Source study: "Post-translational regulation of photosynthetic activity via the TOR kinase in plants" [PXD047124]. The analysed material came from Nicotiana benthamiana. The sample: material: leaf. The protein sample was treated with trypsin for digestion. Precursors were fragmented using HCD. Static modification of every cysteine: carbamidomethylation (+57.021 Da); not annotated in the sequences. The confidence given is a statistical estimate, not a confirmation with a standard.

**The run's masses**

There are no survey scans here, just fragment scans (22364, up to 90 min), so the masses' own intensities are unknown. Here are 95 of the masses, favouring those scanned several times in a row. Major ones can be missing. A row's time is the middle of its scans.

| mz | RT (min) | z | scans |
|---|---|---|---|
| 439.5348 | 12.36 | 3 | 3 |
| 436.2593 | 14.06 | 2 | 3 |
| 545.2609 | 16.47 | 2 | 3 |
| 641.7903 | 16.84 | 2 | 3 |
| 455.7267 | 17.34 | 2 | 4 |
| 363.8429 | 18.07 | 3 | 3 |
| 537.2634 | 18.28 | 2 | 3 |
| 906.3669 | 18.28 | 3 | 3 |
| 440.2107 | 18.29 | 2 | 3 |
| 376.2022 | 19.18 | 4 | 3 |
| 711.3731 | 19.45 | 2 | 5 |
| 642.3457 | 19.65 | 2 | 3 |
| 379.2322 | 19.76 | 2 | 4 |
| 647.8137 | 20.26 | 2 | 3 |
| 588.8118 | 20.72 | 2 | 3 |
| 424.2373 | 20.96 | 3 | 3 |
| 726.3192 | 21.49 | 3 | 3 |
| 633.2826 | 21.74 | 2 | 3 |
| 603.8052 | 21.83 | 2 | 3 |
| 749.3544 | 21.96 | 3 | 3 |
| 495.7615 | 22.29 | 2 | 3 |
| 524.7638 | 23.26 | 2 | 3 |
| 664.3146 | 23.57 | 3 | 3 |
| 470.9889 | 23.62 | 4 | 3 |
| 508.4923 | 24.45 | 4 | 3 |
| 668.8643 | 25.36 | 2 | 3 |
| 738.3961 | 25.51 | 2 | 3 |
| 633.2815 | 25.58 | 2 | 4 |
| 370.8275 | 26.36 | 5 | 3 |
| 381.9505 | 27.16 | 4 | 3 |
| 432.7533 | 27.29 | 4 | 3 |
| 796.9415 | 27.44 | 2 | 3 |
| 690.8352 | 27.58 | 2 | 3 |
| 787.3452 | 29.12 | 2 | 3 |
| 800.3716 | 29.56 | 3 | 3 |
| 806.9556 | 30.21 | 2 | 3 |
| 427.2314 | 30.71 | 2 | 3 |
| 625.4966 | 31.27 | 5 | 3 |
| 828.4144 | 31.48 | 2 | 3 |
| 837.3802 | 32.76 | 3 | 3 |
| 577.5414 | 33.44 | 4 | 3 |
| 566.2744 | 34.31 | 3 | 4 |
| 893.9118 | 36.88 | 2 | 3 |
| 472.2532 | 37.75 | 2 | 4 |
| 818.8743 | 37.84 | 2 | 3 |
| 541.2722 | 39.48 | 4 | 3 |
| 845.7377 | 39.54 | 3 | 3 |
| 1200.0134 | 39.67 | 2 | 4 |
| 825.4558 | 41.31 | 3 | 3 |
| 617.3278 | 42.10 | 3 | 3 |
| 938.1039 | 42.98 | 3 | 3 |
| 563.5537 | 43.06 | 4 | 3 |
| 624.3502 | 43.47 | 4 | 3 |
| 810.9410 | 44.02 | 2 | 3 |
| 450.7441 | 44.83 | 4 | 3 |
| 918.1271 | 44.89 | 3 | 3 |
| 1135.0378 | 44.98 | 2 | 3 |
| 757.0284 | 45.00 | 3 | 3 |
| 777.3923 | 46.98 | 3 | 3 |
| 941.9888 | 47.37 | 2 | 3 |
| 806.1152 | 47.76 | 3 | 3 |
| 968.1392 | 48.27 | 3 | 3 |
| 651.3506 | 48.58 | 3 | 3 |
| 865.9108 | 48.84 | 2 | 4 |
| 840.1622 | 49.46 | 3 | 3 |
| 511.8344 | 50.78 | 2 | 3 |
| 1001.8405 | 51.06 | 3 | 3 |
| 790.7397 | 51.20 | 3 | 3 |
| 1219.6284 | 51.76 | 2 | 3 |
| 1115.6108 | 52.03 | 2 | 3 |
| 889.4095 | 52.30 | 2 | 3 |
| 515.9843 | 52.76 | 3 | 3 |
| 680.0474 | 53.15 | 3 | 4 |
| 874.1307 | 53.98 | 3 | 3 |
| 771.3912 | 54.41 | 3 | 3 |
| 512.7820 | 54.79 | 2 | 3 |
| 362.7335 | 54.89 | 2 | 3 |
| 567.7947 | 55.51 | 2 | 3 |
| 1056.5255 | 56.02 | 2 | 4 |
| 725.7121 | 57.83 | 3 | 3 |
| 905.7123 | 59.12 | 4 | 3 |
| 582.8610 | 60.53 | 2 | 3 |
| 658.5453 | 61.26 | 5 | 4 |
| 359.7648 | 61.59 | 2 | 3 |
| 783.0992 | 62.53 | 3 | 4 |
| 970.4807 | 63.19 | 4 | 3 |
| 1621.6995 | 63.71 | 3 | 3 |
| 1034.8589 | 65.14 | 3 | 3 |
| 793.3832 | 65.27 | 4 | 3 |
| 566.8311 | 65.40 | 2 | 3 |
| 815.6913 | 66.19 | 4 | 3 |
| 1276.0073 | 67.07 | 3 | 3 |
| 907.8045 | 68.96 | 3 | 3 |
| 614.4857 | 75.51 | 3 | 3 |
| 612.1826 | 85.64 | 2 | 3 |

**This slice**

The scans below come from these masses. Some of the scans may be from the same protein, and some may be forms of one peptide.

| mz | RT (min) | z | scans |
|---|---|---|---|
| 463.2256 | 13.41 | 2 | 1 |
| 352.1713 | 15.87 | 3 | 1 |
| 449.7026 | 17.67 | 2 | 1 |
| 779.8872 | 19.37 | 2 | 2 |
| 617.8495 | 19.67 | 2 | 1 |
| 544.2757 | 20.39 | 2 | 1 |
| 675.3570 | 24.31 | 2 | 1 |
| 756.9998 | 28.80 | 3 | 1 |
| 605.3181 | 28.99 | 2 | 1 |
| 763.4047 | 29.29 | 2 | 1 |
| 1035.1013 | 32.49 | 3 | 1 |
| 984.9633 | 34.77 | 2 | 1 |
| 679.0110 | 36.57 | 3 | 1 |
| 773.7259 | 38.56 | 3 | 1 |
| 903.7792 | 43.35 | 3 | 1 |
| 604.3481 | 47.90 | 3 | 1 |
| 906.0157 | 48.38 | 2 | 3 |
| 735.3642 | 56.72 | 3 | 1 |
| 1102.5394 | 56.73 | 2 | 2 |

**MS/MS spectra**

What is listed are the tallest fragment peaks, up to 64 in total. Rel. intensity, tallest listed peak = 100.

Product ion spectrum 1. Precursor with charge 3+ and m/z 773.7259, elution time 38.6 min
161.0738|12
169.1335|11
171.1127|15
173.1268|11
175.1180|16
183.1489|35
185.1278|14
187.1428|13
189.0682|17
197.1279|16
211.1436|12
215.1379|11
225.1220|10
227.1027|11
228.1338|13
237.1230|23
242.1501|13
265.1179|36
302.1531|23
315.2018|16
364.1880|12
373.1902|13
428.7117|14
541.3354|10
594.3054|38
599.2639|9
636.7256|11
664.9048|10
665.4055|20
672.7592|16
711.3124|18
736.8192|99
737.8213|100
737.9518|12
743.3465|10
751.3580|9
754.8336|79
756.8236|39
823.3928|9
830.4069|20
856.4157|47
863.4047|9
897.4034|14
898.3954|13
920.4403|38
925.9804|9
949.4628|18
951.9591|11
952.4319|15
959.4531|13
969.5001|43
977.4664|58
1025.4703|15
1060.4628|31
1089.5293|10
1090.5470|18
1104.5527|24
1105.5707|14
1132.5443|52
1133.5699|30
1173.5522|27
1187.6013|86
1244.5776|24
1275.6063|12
Putative peptide: LGRN[+0.9840]GVEEIYPLGPLNEYER
Estimated probability: 90%
From: a variant or close relative of malate dehydrogenase (LOC107797501, A0A1S4AGW0, Nicotiana tabacum)
Peak identities: 175.1180 [y1+], 823.3928 [y6+], 920.4403 [y7+], 977.4664 [y8+], 1090.5470 [y9+], 1187.6013 [y10+], 594.3054 [y10++], 171.1127 [b2+], 364.1880 [b7++], 856.4157 [b8+], 428.7117 [b8++], 969.5001 [b9+], 1132.5443 [b10+], 959.4531 [y8-H2O+]

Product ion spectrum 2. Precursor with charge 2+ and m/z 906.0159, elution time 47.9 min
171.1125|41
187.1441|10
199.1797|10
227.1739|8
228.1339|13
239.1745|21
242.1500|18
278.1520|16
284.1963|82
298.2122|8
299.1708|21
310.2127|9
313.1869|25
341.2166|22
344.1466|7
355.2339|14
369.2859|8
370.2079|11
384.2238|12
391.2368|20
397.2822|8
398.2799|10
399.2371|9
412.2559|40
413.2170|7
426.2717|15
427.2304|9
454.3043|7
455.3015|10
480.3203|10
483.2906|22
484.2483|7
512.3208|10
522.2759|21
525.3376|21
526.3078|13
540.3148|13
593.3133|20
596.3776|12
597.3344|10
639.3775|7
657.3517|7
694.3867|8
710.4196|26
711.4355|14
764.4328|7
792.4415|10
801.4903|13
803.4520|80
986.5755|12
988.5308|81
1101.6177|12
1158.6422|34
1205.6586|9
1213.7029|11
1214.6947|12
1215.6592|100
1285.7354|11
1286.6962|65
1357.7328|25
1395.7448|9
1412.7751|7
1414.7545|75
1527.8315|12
Putative peptide: VAILGAAGGIGQPLAMLMK
Estimated probability: 99%
From: malate dehydrogenase (LOC107797501, A0A1S4AGW0, Nicotiana tabacum)
Peak identities: 278.1520 [y2+], 391.2368 [y3+], 522.2759 [y4+], 593.3133 [y5+], 803.4520 [y7+], 988.5308 [y9+], 1101.6177 [y10+], 1158.6422 [y11+], 1215.6592 [y12+], 1286.6962 [y13+], 1357.7328 [y14+], 1414.7545 [y15+], 1527.8315 [y16+], 764.4328 [y16++], 171.1125 [b2+], 284.1963 [b3+], 397.2822 [b4+], 454.3043 [b5+], 525.3376 [b6+], 596.3776 [b7+], 710.4196 [b9+], 369.2859 [a4+], 199.1797 [internal-IL-CO], 227.1739 [internal-IL], 228.1339 [internal-GGI], 242.1500 [internal-LGA], 298.2122 [internal-AIL], 299.1708 [internal-IGQ], 313.1869 [internal-LGAA], 355.2339 [internal-AILG], 526.3078 [internal-PLAML]

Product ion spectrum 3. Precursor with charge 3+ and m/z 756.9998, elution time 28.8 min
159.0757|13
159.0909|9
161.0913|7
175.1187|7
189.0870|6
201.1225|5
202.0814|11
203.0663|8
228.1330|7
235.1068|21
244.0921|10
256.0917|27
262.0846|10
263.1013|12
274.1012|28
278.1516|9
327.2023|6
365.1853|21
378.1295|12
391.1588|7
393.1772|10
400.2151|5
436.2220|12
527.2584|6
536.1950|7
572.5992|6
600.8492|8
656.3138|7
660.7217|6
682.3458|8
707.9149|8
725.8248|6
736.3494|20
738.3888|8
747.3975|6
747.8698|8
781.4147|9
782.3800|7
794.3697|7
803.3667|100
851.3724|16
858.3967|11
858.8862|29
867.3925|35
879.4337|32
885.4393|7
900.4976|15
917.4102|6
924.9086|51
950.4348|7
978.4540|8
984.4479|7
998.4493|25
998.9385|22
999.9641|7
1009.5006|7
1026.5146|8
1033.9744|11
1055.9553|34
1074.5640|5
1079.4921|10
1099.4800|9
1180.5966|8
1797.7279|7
Putative peptide: ASDFDQPSRADEVDNWASMK
Estimated probability: 99%
From: Uncharacterized protein LOC104240013 (LOC104240013, A0A1U7Y1J2, Nicotiana sylvestris)
Peak identities: 278.1516 [y2+], 365.1853 [y3+], 436.2220 [y4+], 736.3494 [y6+], 851.3724 [y7+], 950.4348 [y8+], 1079.4921 [y9+], 803.3667 [y14++], 867.3925 [y15++], 924.9086 [y16++], 998.4493 [y17++], 1055.9553 [y18++], 1099.4800 [y19++], 159.0757 [b2+], 274.1012 [b3+], 536.1950 [b5+], 794.3697 [y14-H2O++], 858.3967 [y15-H2O++], 858.8862 [y15-NH3++], 256.0917 [b3-H2O+], 203.0663 [internal-SD], 235.1068 [internal-DF-CO], 244.0921 [internal-DQ], 263.1013 [internal-DF], 378.1295 [internal-DFD], 391.1588 [internal-FDQ], 527.2584 [internal-PSRAD], 159.0909 [W immonium]

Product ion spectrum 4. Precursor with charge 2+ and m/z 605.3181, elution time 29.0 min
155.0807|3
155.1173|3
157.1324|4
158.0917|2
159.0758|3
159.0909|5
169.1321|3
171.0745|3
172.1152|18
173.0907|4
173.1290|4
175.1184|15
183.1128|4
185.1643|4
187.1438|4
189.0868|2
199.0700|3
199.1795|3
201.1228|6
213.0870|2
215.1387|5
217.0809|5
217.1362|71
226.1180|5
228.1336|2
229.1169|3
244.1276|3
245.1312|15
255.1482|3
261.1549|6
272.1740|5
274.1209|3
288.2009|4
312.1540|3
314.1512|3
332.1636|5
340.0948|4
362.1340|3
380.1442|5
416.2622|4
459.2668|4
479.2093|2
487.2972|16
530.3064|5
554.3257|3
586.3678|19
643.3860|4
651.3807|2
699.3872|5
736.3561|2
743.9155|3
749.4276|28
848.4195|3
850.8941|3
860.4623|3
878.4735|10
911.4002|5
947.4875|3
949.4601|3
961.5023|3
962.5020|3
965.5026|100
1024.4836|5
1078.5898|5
Putative peptide: MISEYVAQLR
Estimated probability: 99%
From: a variant or close relative of Ferritin-1, chloroplastic (FER1, Q8RX97, Nicotiana tabacum)
Peak identities: 175.1184 [y1+], 288.2009 [y2+], 416.2622 [y3+], 487.2972 [y4+], 586.3678 [y5+], 749.4276 [y6+], 878.4735 [y7+], 965.5026 [y8+], 1078.5898 [y9+], 245.1312 [b2+], 332.1636 [b3+], 158.0917 [y1-NH3+], 860.4623 [y7-H2O+], 947.4875 [y8-H2O+], 314.1512 [b3-H2O+], 217.1362 [a2+], 173.1290 [internal-IS-CO], 183.1128 [internal-IS-H2O], 189.0868 [internal-SE-CO], 199.0700 [internal-SE-H2O], 201.1228 [internal-IS], 217.0809 [internal-SE], 362.1340 [internal-SEY-H2O], 380.1442 [internal-SEY], 479.2093 [internal-SEYV]

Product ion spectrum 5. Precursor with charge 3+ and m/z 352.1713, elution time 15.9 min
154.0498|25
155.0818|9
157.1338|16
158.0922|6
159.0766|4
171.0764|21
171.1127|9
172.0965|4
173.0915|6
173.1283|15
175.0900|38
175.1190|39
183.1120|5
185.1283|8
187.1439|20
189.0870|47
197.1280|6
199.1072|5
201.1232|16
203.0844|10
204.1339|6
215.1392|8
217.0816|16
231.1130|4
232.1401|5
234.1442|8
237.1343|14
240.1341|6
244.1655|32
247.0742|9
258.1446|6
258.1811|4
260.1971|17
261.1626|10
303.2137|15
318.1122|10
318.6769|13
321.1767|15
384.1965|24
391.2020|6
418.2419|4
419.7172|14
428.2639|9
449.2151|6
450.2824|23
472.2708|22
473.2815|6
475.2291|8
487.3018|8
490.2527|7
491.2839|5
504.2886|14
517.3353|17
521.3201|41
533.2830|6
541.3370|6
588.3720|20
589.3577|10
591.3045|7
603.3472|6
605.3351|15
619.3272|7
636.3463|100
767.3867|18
Putative peptide: SEAMDAFKR
Estimated probability: 99%
From: Heterogeneous nuclear ribonucleoprotein R-like isoform X2 (LOC104213308, A0A1U7V7Z0, Nicotiana sylvestris)
Peak identities: 175.1190 [y1+], 303.2137 [y2+], 450.2824 [y3+], 521.3201 [y4+], 261.1626 [y4++], 636.3463 [y5+], 318.6769 [y5++], 767.3867 [y6+], 384.1965 [y6++], 419.7172 [y7++], 217.0816 [b2+], 158.0922 [y1-NH3+], 504.2886 [y4-NH3+], 475.2291 [y8-H2O++], 189.0870 [a2+], 175.0900 [internal-AM-CO], 203.0844 [internal-AM], 247.0742 [internal-MD], 318.1122 [internal-AMD]

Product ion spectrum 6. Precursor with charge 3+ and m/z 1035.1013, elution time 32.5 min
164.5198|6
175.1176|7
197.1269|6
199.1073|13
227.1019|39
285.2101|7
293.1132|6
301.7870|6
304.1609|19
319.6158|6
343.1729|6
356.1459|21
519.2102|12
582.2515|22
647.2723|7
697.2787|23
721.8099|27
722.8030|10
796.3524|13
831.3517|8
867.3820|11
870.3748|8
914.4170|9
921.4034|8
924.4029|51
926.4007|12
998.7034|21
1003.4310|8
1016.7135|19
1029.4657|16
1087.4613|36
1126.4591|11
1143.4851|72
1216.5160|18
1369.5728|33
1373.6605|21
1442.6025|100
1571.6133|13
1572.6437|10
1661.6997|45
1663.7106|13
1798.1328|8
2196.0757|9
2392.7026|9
Putative peptide: GERLDLDDNDPEYEPEEYGAVDYDER
Estimated probability: 99%
From: Heterogeneous nuclear ribonucleoprotein R-like isoform X2 (LOC104213308, A0A1U7V7Z0, Nicotiana sylvestris)
Peak identities: 175.1176 [y1+], 304.1609 [y2+], 582.2515 [y4+], 697.2787 [y5+], 796.3524 [y6+], 867.3820 [y7+], 924.4029 [y8+], 1087.4613 [y9+], 1216.5160 [y10+], 1442.6025 [y12+], 721.8099 [y12++], 343.1729 [b3+], 914.4170 [b8+], 1143.4851 [b10+], 1369.5728 [b12+], 1661.6997 [b14+], 831.3517 [b14++], 1126.4591 [b10-NH3+], 199.1073 [internal-PE-CO], 227.1019 [internal-PE], 293.1132 [internal-EY], 356.1459 [internal-EPE], 519.2102 [internal-PEYE]

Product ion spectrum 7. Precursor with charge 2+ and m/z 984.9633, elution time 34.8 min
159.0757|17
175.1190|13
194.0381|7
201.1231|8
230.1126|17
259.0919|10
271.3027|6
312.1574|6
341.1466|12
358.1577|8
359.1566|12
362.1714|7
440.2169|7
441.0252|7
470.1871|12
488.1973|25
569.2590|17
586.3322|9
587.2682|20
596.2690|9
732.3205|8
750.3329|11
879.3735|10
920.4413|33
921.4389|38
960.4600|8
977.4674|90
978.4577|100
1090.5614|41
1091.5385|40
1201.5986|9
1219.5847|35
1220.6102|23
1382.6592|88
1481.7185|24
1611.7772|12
Putative peptide: TGAEEVYQ[+0.9840]LGPLNEYER
Estimated probability: 55%
Close rivals: TGAEEVYQLGPLN[+0.9840]EYER (prob. 40%)
From: malate dehydrogenase (LOC107797501, A0A1S4AGW0, Nicotiana tabacum)
Peak identities for the first candidate: 175.1190 [y1+], 596.2690 [y4+], 920.4413 [y7+], 977.4674 [y8+], 1090.5614 [y9+], 1219.5847 [y10+], 1382.6592 [y11+], 1481.7185 [y12+], 159.0757 [b2+], 230.1126 [b3+], 359.1566 [b4+], 488.1973 [b5+], 587.2682 [b6+], 750.3329 [b7+], 879.3735 [b8+], 960.4600 [y8-NH3+], 1201.5986 [y10-H2O+], 341.1466 [b4-H2O+], 470.1871 [b5-H2O+], 569.2590 [b6-H2O+], 732.3205 [b7-H2O+], 259.0919 [internal-EE], 358.1577 [internal-EEV], 921.4389 [y7+ 13C]

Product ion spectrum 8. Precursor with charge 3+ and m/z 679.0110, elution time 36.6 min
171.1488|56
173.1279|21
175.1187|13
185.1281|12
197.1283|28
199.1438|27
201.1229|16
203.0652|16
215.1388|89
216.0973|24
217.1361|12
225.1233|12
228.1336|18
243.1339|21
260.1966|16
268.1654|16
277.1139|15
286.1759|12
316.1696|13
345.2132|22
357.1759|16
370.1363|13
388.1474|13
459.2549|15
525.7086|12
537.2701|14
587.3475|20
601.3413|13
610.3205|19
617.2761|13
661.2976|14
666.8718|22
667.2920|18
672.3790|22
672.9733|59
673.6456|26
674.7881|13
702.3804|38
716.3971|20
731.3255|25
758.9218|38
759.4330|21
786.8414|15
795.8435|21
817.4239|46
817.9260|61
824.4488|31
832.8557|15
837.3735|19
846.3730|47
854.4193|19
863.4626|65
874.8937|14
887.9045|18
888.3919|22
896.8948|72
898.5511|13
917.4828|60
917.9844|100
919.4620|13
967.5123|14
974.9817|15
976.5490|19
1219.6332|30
Putative peptide: SN[+0.9840]GQMLAINEIFEKNPTK
Estimated probability: 95%
From: 60S ribosomal protein L18a (LOC104210311, A0A1U7V5H1, Nicotiana sylvestris)
Peak identities: 345.2132 [y3+], 459.2549 [y4+], 587.3475 [y5+], 716.3971 [y6+], 863.4626 [y7+], 976.5490 [y8+], 1219.6332 [y10+], 610.3205 [y10++], 702.3804 [y12++], 758.9218 [y13++], 824.4488 [y14++], 203.0652 [b2+], 388.1474 [b4+], 370.1363 [b4-H2O+], 316.1696 [internal-MLA], 357.1759 [internal-INE]

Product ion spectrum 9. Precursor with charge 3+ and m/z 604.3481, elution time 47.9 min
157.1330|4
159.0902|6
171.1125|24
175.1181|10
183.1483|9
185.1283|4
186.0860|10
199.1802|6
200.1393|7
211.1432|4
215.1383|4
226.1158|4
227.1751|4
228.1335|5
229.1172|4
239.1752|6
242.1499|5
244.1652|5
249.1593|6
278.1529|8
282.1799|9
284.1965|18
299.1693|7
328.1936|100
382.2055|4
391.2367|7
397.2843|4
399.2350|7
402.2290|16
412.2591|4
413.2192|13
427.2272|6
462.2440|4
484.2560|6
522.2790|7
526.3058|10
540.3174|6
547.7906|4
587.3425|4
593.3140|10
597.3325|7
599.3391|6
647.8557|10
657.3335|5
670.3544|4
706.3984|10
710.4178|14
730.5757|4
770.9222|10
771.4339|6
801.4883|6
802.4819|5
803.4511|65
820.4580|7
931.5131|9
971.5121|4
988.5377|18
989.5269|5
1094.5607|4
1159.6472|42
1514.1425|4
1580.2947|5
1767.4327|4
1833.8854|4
Same neutral mass as scan 2, at another charge and at about the same time. Recurring here: scan 2's b4+, b9+, y2+, y3+, y4+, y5+, y7+ and y9+.
Putative peptide: VAILGAAGGIGQPLAMLMK
Estimated probability: 99%
From: malate dehydrogenase (LOC107797501, A0A1S4AGW0, Nicotiana tabacum)
Peak identities: 278.1529 [y2+], 391.2367 [y3+], 522.2790 [y4+], 593.3140 [y5+], 706.3984 [y6+], 803.4511 [y7+], 402.2290 [y7++], 931.5131 [y8+], 988.5377 [y9+], 171.1125 [b2+], 284.1965 [b3+], 397.2843 [b4+], 710.4178 [b9+], 971.5121 [y9-NH3+], 186.0860 [internal-AGG], 228.1335 [internal-GGI], 242.1499 [internal-LGA], 282.1799 [internal-PLA], 299.1693 [internal-IGQ], 413.2192 [internal-PLAM], 526.3058 [internal-PLAML]

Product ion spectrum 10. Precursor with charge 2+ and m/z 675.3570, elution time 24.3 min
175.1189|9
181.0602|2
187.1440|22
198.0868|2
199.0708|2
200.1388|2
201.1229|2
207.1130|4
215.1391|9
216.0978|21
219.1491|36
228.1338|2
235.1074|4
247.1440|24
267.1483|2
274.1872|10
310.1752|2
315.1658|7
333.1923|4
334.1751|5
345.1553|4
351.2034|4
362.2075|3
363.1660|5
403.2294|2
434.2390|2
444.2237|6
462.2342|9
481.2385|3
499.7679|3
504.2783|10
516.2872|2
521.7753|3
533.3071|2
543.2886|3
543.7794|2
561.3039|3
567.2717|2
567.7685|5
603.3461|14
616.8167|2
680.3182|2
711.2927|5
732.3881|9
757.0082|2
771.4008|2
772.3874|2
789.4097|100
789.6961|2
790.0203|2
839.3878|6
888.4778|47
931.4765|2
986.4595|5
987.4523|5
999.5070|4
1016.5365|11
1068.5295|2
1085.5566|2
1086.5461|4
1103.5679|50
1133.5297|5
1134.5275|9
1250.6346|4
Putative peptide: VFSQVGEVTEVR
Estimated probability: 99%
From: Heterogeneous nuclear ribonucleoprotein R-like isoform X2 (LOC104213308, A0A1U7V7Z0, Nicotiana sylvestris)
Peak identities: 175.1189 [y1+], 274.1872 [y2+], 403.2294 [y3+], 504.2783 [y4+], 603.3461 [y5+], 732.3881 [y6+], 789.4097 [y7+], 888.4778 [y8+], 1016.5365 [y9+], 1103.5679 [y10+], 1250.6346 [y11+], 247.1440 [b2+], 334.1751 [b3+], 462.2342 [b4+], 561.3039 [b5+], 771.4008 [y7-H2O+], 772.3874 [y7-NH3+], 999.5070 [y9-NH3+], 499.7679 [y9-H2O++], 1085.5566 [y10-H2O+], 1086.5461 [y10-NH3+], 543.7794 [y10-NH3++], 616.8167 [y11-H2O++], 444.2237 [b4-H2O+], 543.2886 [b5-H2O+], 219.1491 [a2+], 434.2390 [a4+], 533.3071 [a5+], 198.0868 [internal-SQ-H2O], 200.1388 [internal-QV-CO], 201.1229 [internal-VT], 207.1130 [internal-FS-CO], 216.0978 [internal-SQ], 228.1338 [internal-QV], 235.1074 [internal-FS], 315.1658 [internal-SQV], 345.1553 [internal-FSQ-H2O], 363.1660 [internal-FSQ]
Probably co-isolated: TIFFKDDGNYK [z=2] - 215.1391 [b2+], 310.1752 [y2+], 362.2075 [b3+], 481.2385 [y4+], 711.2927 [y6+], 839.3878 [y7+], 986.4595 [y8+], 1133.5297 [y9+]

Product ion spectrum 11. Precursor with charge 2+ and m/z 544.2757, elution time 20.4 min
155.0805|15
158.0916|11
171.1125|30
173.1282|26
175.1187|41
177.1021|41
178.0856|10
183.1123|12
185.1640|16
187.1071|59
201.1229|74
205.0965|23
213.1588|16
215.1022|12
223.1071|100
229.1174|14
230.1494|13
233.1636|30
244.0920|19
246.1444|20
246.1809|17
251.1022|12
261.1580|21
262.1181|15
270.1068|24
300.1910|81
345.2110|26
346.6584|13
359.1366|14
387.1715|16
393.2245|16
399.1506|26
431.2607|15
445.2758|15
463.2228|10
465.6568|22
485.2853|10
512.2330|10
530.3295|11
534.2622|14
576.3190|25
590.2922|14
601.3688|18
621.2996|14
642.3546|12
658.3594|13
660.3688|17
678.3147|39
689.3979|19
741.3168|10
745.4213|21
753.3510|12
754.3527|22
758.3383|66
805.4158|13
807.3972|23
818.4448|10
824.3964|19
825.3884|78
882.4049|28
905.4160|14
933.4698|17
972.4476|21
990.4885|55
Putative peptide: PGDEIMAQVK
Estimated probability: 99%
From: Heterogeneous nuclear ribonucleoprotein R-like isoform X2 (LOC104213308, A0A1U7V7Z0, Nicotiana sylvestris)
Peak identities: 246.1809 [y2+], 445.2758 [y4+], 576.3190 [y5+], 689.3979 [y6+], 818.4448 [y7+], 933.4698 [y8+], 990.4885 [y9+], 155.0805 [b2+], 270.1068 [b3+], 399.1506 [b4+], 512.2330 [b5+]

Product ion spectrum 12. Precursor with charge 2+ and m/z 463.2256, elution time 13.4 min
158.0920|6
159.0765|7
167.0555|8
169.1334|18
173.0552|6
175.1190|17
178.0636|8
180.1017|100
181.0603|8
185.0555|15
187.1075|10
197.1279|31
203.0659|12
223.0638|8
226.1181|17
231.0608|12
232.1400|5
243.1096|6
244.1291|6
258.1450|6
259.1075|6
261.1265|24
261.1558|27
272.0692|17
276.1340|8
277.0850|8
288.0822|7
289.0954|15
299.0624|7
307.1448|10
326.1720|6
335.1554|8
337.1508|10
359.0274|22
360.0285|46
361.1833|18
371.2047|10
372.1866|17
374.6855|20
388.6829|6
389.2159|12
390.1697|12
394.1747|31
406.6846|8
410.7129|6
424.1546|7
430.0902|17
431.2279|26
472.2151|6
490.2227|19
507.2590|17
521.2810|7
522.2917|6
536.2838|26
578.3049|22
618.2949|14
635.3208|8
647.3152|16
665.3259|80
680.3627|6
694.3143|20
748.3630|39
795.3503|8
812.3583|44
Putative peptide: LM[+15.9949]EFQNK
Estimated probability: 99%
From: Ferritin-1, chloroplastic (FER1, Q8RX97, Nicotiana tabacum)
Peak identities: 261.1558 [y2+], 389.2159 [y3+], 536.2838 [y4+], 665.3259 [y5+], 812.3583 [y6+], 406.6846 [y6++], 261.1265 [b2+], 390.1697 [b3+], 244.1291 [y2-NH3+], 371.2047 [y3-H2O+], 372.1866 [y3-NH3+], 647.3152 [y5-H2O+], 748.3630 [y6-CH4SO+], 374.6855 [y6-CH4SO++], 197.1279 [b2-CH4SO+], 326.1720 [b3-CH4SO+], 431.2279 [precursor-CH4SO++], 424.1546 [internal-M[+15.9949]EF]

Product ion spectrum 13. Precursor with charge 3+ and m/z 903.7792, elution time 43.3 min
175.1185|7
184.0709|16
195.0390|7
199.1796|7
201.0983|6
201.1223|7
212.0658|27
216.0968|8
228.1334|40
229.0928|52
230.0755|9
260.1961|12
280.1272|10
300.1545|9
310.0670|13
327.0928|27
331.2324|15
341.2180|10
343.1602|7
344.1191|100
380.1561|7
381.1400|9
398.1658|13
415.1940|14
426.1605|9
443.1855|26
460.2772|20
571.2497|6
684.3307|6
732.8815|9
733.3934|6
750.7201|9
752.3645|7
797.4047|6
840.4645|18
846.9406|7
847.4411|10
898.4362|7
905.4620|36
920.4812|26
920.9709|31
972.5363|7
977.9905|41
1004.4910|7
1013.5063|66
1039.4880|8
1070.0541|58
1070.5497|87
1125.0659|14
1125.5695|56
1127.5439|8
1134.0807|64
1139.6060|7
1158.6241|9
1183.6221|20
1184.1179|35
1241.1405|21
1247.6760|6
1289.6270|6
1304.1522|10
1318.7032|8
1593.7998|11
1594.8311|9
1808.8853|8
Putative peptide: NNDVQLADFVESEYLREQVEAIK
Estimated probability: 90%
From: a variant or close relative of Ferritin-1, chloroplastic (FER1, Q8RX97, Nicotiana tabacum)
Peak identities: 260.1961 [y2+], 331.2324 [y3+], 460.2772 [y4+], 972.5363 [y8+], 732.8815 [y12++], 1593.7998 [y13+], 797.4047 [y13++], 846.9406 [y14++], 920.4812 [y15++], 977.9905 [y16++], 1013.5063 [y17++], 1070.0541 [y18++], 1134.0807 [y19++], 1183.6221 [y20++], 1241.1405 [y21++], 229.0928 [b2+], 344.1191 [b3+], 443.1855 [b4+], 571.2497 [b5+], 684.3307 [b6+], 1004.4910 [y17-H2O++], 1125.0659 [y19-H2O++], 1125.5695 [y19-NH3++], 1289.6270 [y22-NH3++], 212.0658 [b2-NH3+], 327.0928 [b3-NH3+], 426.1605 [b4-NH3+], 201.0983 [a2+], 415.1940 [a4+], 228.1334 [internal-VQ], 230.0755 [internal-ND], 300.1545 [internal-LAD], 341.2180 [internal-VQL], 343.1602 [internal-DVQ], 847.4411 [y14++ 13C], 1070.5497 [y18++ 13C], 1184.1179 [y20++ 13C]

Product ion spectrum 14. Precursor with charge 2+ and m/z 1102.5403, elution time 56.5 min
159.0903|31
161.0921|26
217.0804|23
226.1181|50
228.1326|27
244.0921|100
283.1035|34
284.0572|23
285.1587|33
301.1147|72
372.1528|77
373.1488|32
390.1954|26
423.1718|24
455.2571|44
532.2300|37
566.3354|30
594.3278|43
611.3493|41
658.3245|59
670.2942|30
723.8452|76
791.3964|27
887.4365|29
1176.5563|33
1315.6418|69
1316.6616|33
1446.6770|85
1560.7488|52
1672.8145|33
Putative peptide: VGQGLGVWQFDQMLLNEGAAA
Estimated probability: 90%
From: a variant or close relative of Ferritin-1, chloroplastic (FER1, Q8RX97, Nicotiana tabacum)
Peak identities: 161.0921 [y2+], 532.2300 [y6+], 285.1587 [b3+], 455.2571 [b5+], 611.3493 [b7+], 1315.6418 [b12+], 1446.6770 [b13+], 594.3278 [b7-NH3+], 228.1326 [internal-GLG], 283.1035 [internal-NEG-H2O], 301.1147 [internal-NEG], 372.1528 [internal-NEGA], 159.0903 [W immonium]

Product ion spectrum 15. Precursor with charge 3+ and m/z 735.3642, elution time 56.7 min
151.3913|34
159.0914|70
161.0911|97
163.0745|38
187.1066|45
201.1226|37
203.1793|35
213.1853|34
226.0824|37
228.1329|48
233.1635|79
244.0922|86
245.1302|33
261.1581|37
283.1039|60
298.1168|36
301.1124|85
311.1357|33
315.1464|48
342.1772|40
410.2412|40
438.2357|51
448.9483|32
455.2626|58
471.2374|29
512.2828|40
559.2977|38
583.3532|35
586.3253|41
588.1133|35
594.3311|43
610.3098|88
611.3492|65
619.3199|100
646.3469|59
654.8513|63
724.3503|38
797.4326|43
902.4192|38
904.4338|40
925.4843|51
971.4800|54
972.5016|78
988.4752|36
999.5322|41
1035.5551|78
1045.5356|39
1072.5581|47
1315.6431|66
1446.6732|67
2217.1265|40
The same neutral mass as scan 14, in a different charge state and at about the same time. Shared peaks include scan 14's b5+, b7+, b12+, b13+ and y2+.
Putative peptide: VGQGLGVWQFDQMLLNEGAAA
Estimated probability: 99%
From: a variant or close relative of Ferritin-1, chloroplastic (FER1, Q8RX97, Nicotiana tabacum)
Peak identities: 161.0911 [y2+], 342.1772 [b4+], 455.2626 [b5+], 512.2828 [b6+], 611.3492 [b7+], 797.4326 [b8+], 925.4843 [b9+], 1072.5581 [b10+], 1315.6431 [b12+], 1446.6732 [b13+], 438.2357 [b5-NH3+], 594.3311 [b7-NH3+], 583.3532 [a7+], 228.1329 [internal-GLG], 283.1039 [internal-NEG-H2O], 301.1124 [internal-NEG], 471.2374 [internal-GVWQ], 159.0914 [W immonium]

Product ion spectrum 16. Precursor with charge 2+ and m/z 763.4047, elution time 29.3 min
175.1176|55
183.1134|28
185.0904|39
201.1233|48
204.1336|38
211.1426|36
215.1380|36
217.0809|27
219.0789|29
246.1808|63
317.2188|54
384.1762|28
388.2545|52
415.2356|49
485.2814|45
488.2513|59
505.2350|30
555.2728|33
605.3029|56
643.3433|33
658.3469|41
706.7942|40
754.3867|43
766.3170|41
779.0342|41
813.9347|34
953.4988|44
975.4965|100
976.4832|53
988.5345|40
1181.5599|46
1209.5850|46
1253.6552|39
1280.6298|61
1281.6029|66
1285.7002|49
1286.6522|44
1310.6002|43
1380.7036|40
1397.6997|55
Putative peptide: KGAGSATLSMAYAAVK
Estimated probability: 90%
From: malate dehydrogenase (LOC107797501, A0A1S4AGW0, Nicotiana tabacum)
Peak identities: 246.1808 [y2+], 317.2188 [y3+], 388.2545 [y4+], 953.4988 [y9+], 1397.6997 [y15+], 975.4965 [b11+], 488.2513 [b11++], 1209.5850 [b13+], 605.3029 [b13++], 1280.6298 [b14+], 1380.7036 [y15-NH3+], 754.3867 [precursor-H2O++]

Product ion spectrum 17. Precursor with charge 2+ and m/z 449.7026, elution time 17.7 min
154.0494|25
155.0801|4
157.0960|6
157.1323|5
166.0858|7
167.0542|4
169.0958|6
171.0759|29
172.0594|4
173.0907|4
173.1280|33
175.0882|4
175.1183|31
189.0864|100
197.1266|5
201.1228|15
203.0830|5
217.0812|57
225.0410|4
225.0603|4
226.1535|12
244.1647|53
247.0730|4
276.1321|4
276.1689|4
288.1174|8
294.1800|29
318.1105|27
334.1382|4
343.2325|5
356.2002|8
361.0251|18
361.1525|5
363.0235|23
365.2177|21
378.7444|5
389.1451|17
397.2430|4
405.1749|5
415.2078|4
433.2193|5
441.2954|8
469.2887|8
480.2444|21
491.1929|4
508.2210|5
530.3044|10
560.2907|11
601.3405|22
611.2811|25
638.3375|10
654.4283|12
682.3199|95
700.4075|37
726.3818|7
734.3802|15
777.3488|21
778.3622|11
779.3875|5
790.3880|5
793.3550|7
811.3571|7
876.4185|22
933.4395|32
Relative to scan 5, this peptide measures about 156.10 Da lighter. The peaks in common include that scan's b2+. Shifted by that mass: scan 5's y3+ to 294.1800 (y2+ here), y4+ to 365.2177 (y3+ here), y5+ to 480.2444 (y4+ here), y6+ to 611.2811 (y5+ here).
Putative peptide: SEAMDAFK
Estimated probability: 99%
From: Heterogeneous nuclear ribonucleoprotein R-like isoform X2 (LOC104213308, A0A1U7V7Z0, Nicotiana sylvestris)
Peak identities: 294.1800 [y2+], 365.2177 [y3+], 480.2444 [y4+], 611.2811 [y5+], 682.3199 [y6+], 811.3571 [y7+], 217.0812 [b2+], 288.1174 [b3+], 276.1689 [y2-H2O+], 793.3550 [y7-H2O+], 189.0864 [a2+], 318.1105 [internal-AMD], 334.1382 [internal-DAF], 389.1451 [internal-AMDA]

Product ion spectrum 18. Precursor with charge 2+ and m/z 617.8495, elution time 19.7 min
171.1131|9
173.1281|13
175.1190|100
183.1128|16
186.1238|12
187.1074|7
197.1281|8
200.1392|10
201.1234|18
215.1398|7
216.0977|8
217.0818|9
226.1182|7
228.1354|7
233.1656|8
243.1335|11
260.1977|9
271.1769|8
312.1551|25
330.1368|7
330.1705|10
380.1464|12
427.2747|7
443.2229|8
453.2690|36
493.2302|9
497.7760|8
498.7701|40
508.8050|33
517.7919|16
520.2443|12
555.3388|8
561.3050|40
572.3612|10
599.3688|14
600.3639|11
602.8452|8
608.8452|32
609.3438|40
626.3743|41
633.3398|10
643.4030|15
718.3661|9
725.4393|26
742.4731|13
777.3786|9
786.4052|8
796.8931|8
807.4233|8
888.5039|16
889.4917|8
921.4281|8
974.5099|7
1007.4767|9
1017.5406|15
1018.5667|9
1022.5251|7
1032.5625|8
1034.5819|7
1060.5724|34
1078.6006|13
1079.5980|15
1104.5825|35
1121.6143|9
Putative peptide: ISEYVAQLRR
Estimated probability: 99%
From: Ferritin-1, chloroplastic (FER1, Q8RX97, Nicotiana tabacum) (or a close relative)
Peak identities: 175.1190 [y1+], 572.3612 [y4+], 643.4030 [y5+], 742.4731 [y6+], 453.2690 [y7++], 1034.5819 [y8+], 517.7919 [y8++], 1121.6143 [y9+], 561.3050 [y9++], 201.1234 [b2+], 330.1705 [b3+], 493.2302 [b4+], 1060.5724 [b9+], 427.2747 [y3-NH3+], 555.3388 [y4-NH3+], 626.3743 [y5-NH3+], 725.4393 [y6-NH3+], 888.5039 [y7-NH3+], 1017.5406 [y8-NH3+], 1104.5825 [y9-NH3+], 183.1128 [b2-H2O+], 312.1551 [b3-H2O+], 173.1281 [a2+], 608.8452 [precursor-H2O++], 609.3438 [precursor-NH3++], 171.1131 [internal-VA], 217.0818 [internal-SE], 380.1464 [internal-SEY]

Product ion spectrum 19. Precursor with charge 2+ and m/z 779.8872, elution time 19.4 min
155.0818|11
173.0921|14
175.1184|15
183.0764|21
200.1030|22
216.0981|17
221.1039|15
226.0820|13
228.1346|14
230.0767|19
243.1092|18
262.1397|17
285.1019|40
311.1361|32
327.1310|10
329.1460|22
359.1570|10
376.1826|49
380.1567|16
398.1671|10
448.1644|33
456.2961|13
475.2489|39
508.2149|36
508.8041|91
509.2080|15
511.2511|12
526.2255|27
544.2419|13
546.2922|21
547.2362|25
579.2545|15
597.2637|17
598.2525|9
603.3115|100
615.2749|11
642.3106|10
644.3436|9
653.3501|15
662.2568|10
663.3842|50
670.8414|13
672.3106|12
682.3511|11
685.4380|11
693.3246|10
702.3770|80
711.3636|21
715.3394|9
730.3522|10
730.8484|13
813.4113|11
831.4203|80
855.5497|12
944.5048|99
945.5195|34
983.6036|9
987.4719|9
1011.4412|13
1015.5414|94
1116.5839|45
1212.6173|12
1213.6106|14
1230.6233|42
Putative peptide: EAQNTALEVGAVNDK
Estimated probability: 99%
From: Thioredoxin (LOC104237099, A0A1U7XIN0, Nicotiana sylvestris)
Peak identities: 262.1397 [y2+], 376.1826 [y3+], 475.2489 [y4+], 546.2922 [y5+], 603.3115 [y6+], 702.3770 [y7+], 831.4203 [y8+], 944.5048 [y9+], 1015.5414 [y10+], 1116.5839 [y11+], 1230.6233 [y12+], 329.1460 [b3+], 544.2419 [b5+], 615.2749 [b6+], 359.1570 [y3-NH3+], 813.4113 [y8-H2O+], 1212.6173 [y12-H2O+], 1213.6106 [y12-NH3+], 670.8414 [y13-H2O++], 183.0764 [b2-H2O+], 311.1361 [b3-H2O+], 526.2255 [b5-H2O+], 597.2637 [b6-H2O+], 598.2525 [b6-NH3+], 173.0921 [a2+], 200.1030 [internal-AQ], 216.0981 [internal-NT], 228.1346 [internal-VGA], 230.0767 [internal-ND], 243.1092 [internal-QN]

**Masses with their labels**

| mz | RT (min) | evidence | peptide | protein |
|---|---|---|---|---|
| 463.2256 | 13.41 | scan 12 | LM[+15.9949]EFQNK | FER1 |
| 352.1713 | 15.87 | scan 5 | SEAMDAFKR | Heterogeneous nuclear ribonucleoprotein R-like isoform X2 (A0A1U7V7Z0) |
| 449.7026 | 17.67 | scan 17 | SEAMDAFK | Heterogeneous nuclear ribonucleoprotein R-like isoform X2 (A0A1U7V7Z0) |
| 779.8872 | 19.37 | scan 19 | EAQNTALEVGAVNDK | Thioredoxin (A0A1U7XIN0) |
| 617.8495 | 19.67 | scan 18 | ISEYVAQLRR | FER1 (or a close relative) |
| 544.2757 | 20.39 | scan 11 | PGDEIMAQVK | Heterogeneous nuclear ribonucleoprotein R-like isoform X2 (A0A1U7V7Z0) |
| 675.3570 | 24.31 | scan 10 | VFSQVGEVTEVR | Heterogeneous nuclear ribonucleoprotein R-like isoform X2 (A0A1U7V7Z0) |
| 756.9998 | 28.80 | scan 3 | ASDFDQPSRADEVDNWASMK | Uncharacterized protein LOC104240013 (A0A1U7Y1J2) |
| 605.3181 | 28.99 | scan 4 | MISEYVAQLR | a variant or close relative of FER1 |
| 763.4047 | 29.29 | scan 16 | KGAGSATLSMAYAAVK | malate dehydrogenase (A0A1S4AGW0) |
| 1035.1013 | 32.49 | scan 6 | GERLDLDDNDPEYEPEEYGAVDYDER | Heterogeneous nuclear ribonucleoprotein R-like isoform X2 (A0A1U7V7Z0) |
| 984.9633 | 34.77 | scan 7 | TGAEEVYQ[+0.9840]LGPLNEYER (site uncertain) | malate dehydrogenase (A0A1S4AGW0) |
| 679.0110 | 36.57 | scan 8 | SN[+0.9840]GQMLAINEIFEKNPTK | 60S ribosomal protein L18a (A0A1U7V5H1) |
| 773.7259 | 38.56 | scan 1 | LGRN[+0.9840]GVEEIYPLGPLNEYER | a variant or close relative of malate dehydrogenase (A0A1S4AGW0) |
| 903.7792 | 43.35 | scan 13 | NNDVQLADFVESEYLREQVEAIK | a variant or close relative of FER1 |
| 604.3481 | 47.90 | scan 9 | VAILGAAGGIGQPLAMLMK | malate dehydrogenase (A0A1S4AGW0) |
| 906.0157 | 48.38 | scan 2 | VAILGAAGGIGQPLAMLMK | malate dehydrogenase (A0A1S4AGW0) |
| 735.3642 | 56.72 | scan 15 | VGQGLGVWQFDQMLLNEGAAA | a variant or close relative of FER1 |
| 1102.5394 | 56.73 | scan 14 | VGQGLGVWQFDQMLLNEGAAA | a variant or close relative of FER1 |

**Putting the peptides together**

- Scans 1, 2, 7, 9 and 16: 4 peptides of malate dehydrogenase (LOC107797501, A0A1S4AGW0, Nicotiana tabacum) or of its close relatives.
- Scans 4, 12, 13, 14, 15 and 18: 5 peptides of Ferritin-1, chloroplastic (FER1, Q8RX97, Nicotiana tabacum) or of its close relatives.
- Scans 5, 6, 10, 11 and 17: 5 peptides of Heterogeneous nuclear ribonucleoprotein R-like isoform X2 (LOC104213308, A0A1U7V7Z0, Nicotiana sylvestris). These scans cover residues 101-126, 228-239, 344-352 and 377-386 of its 795 residues.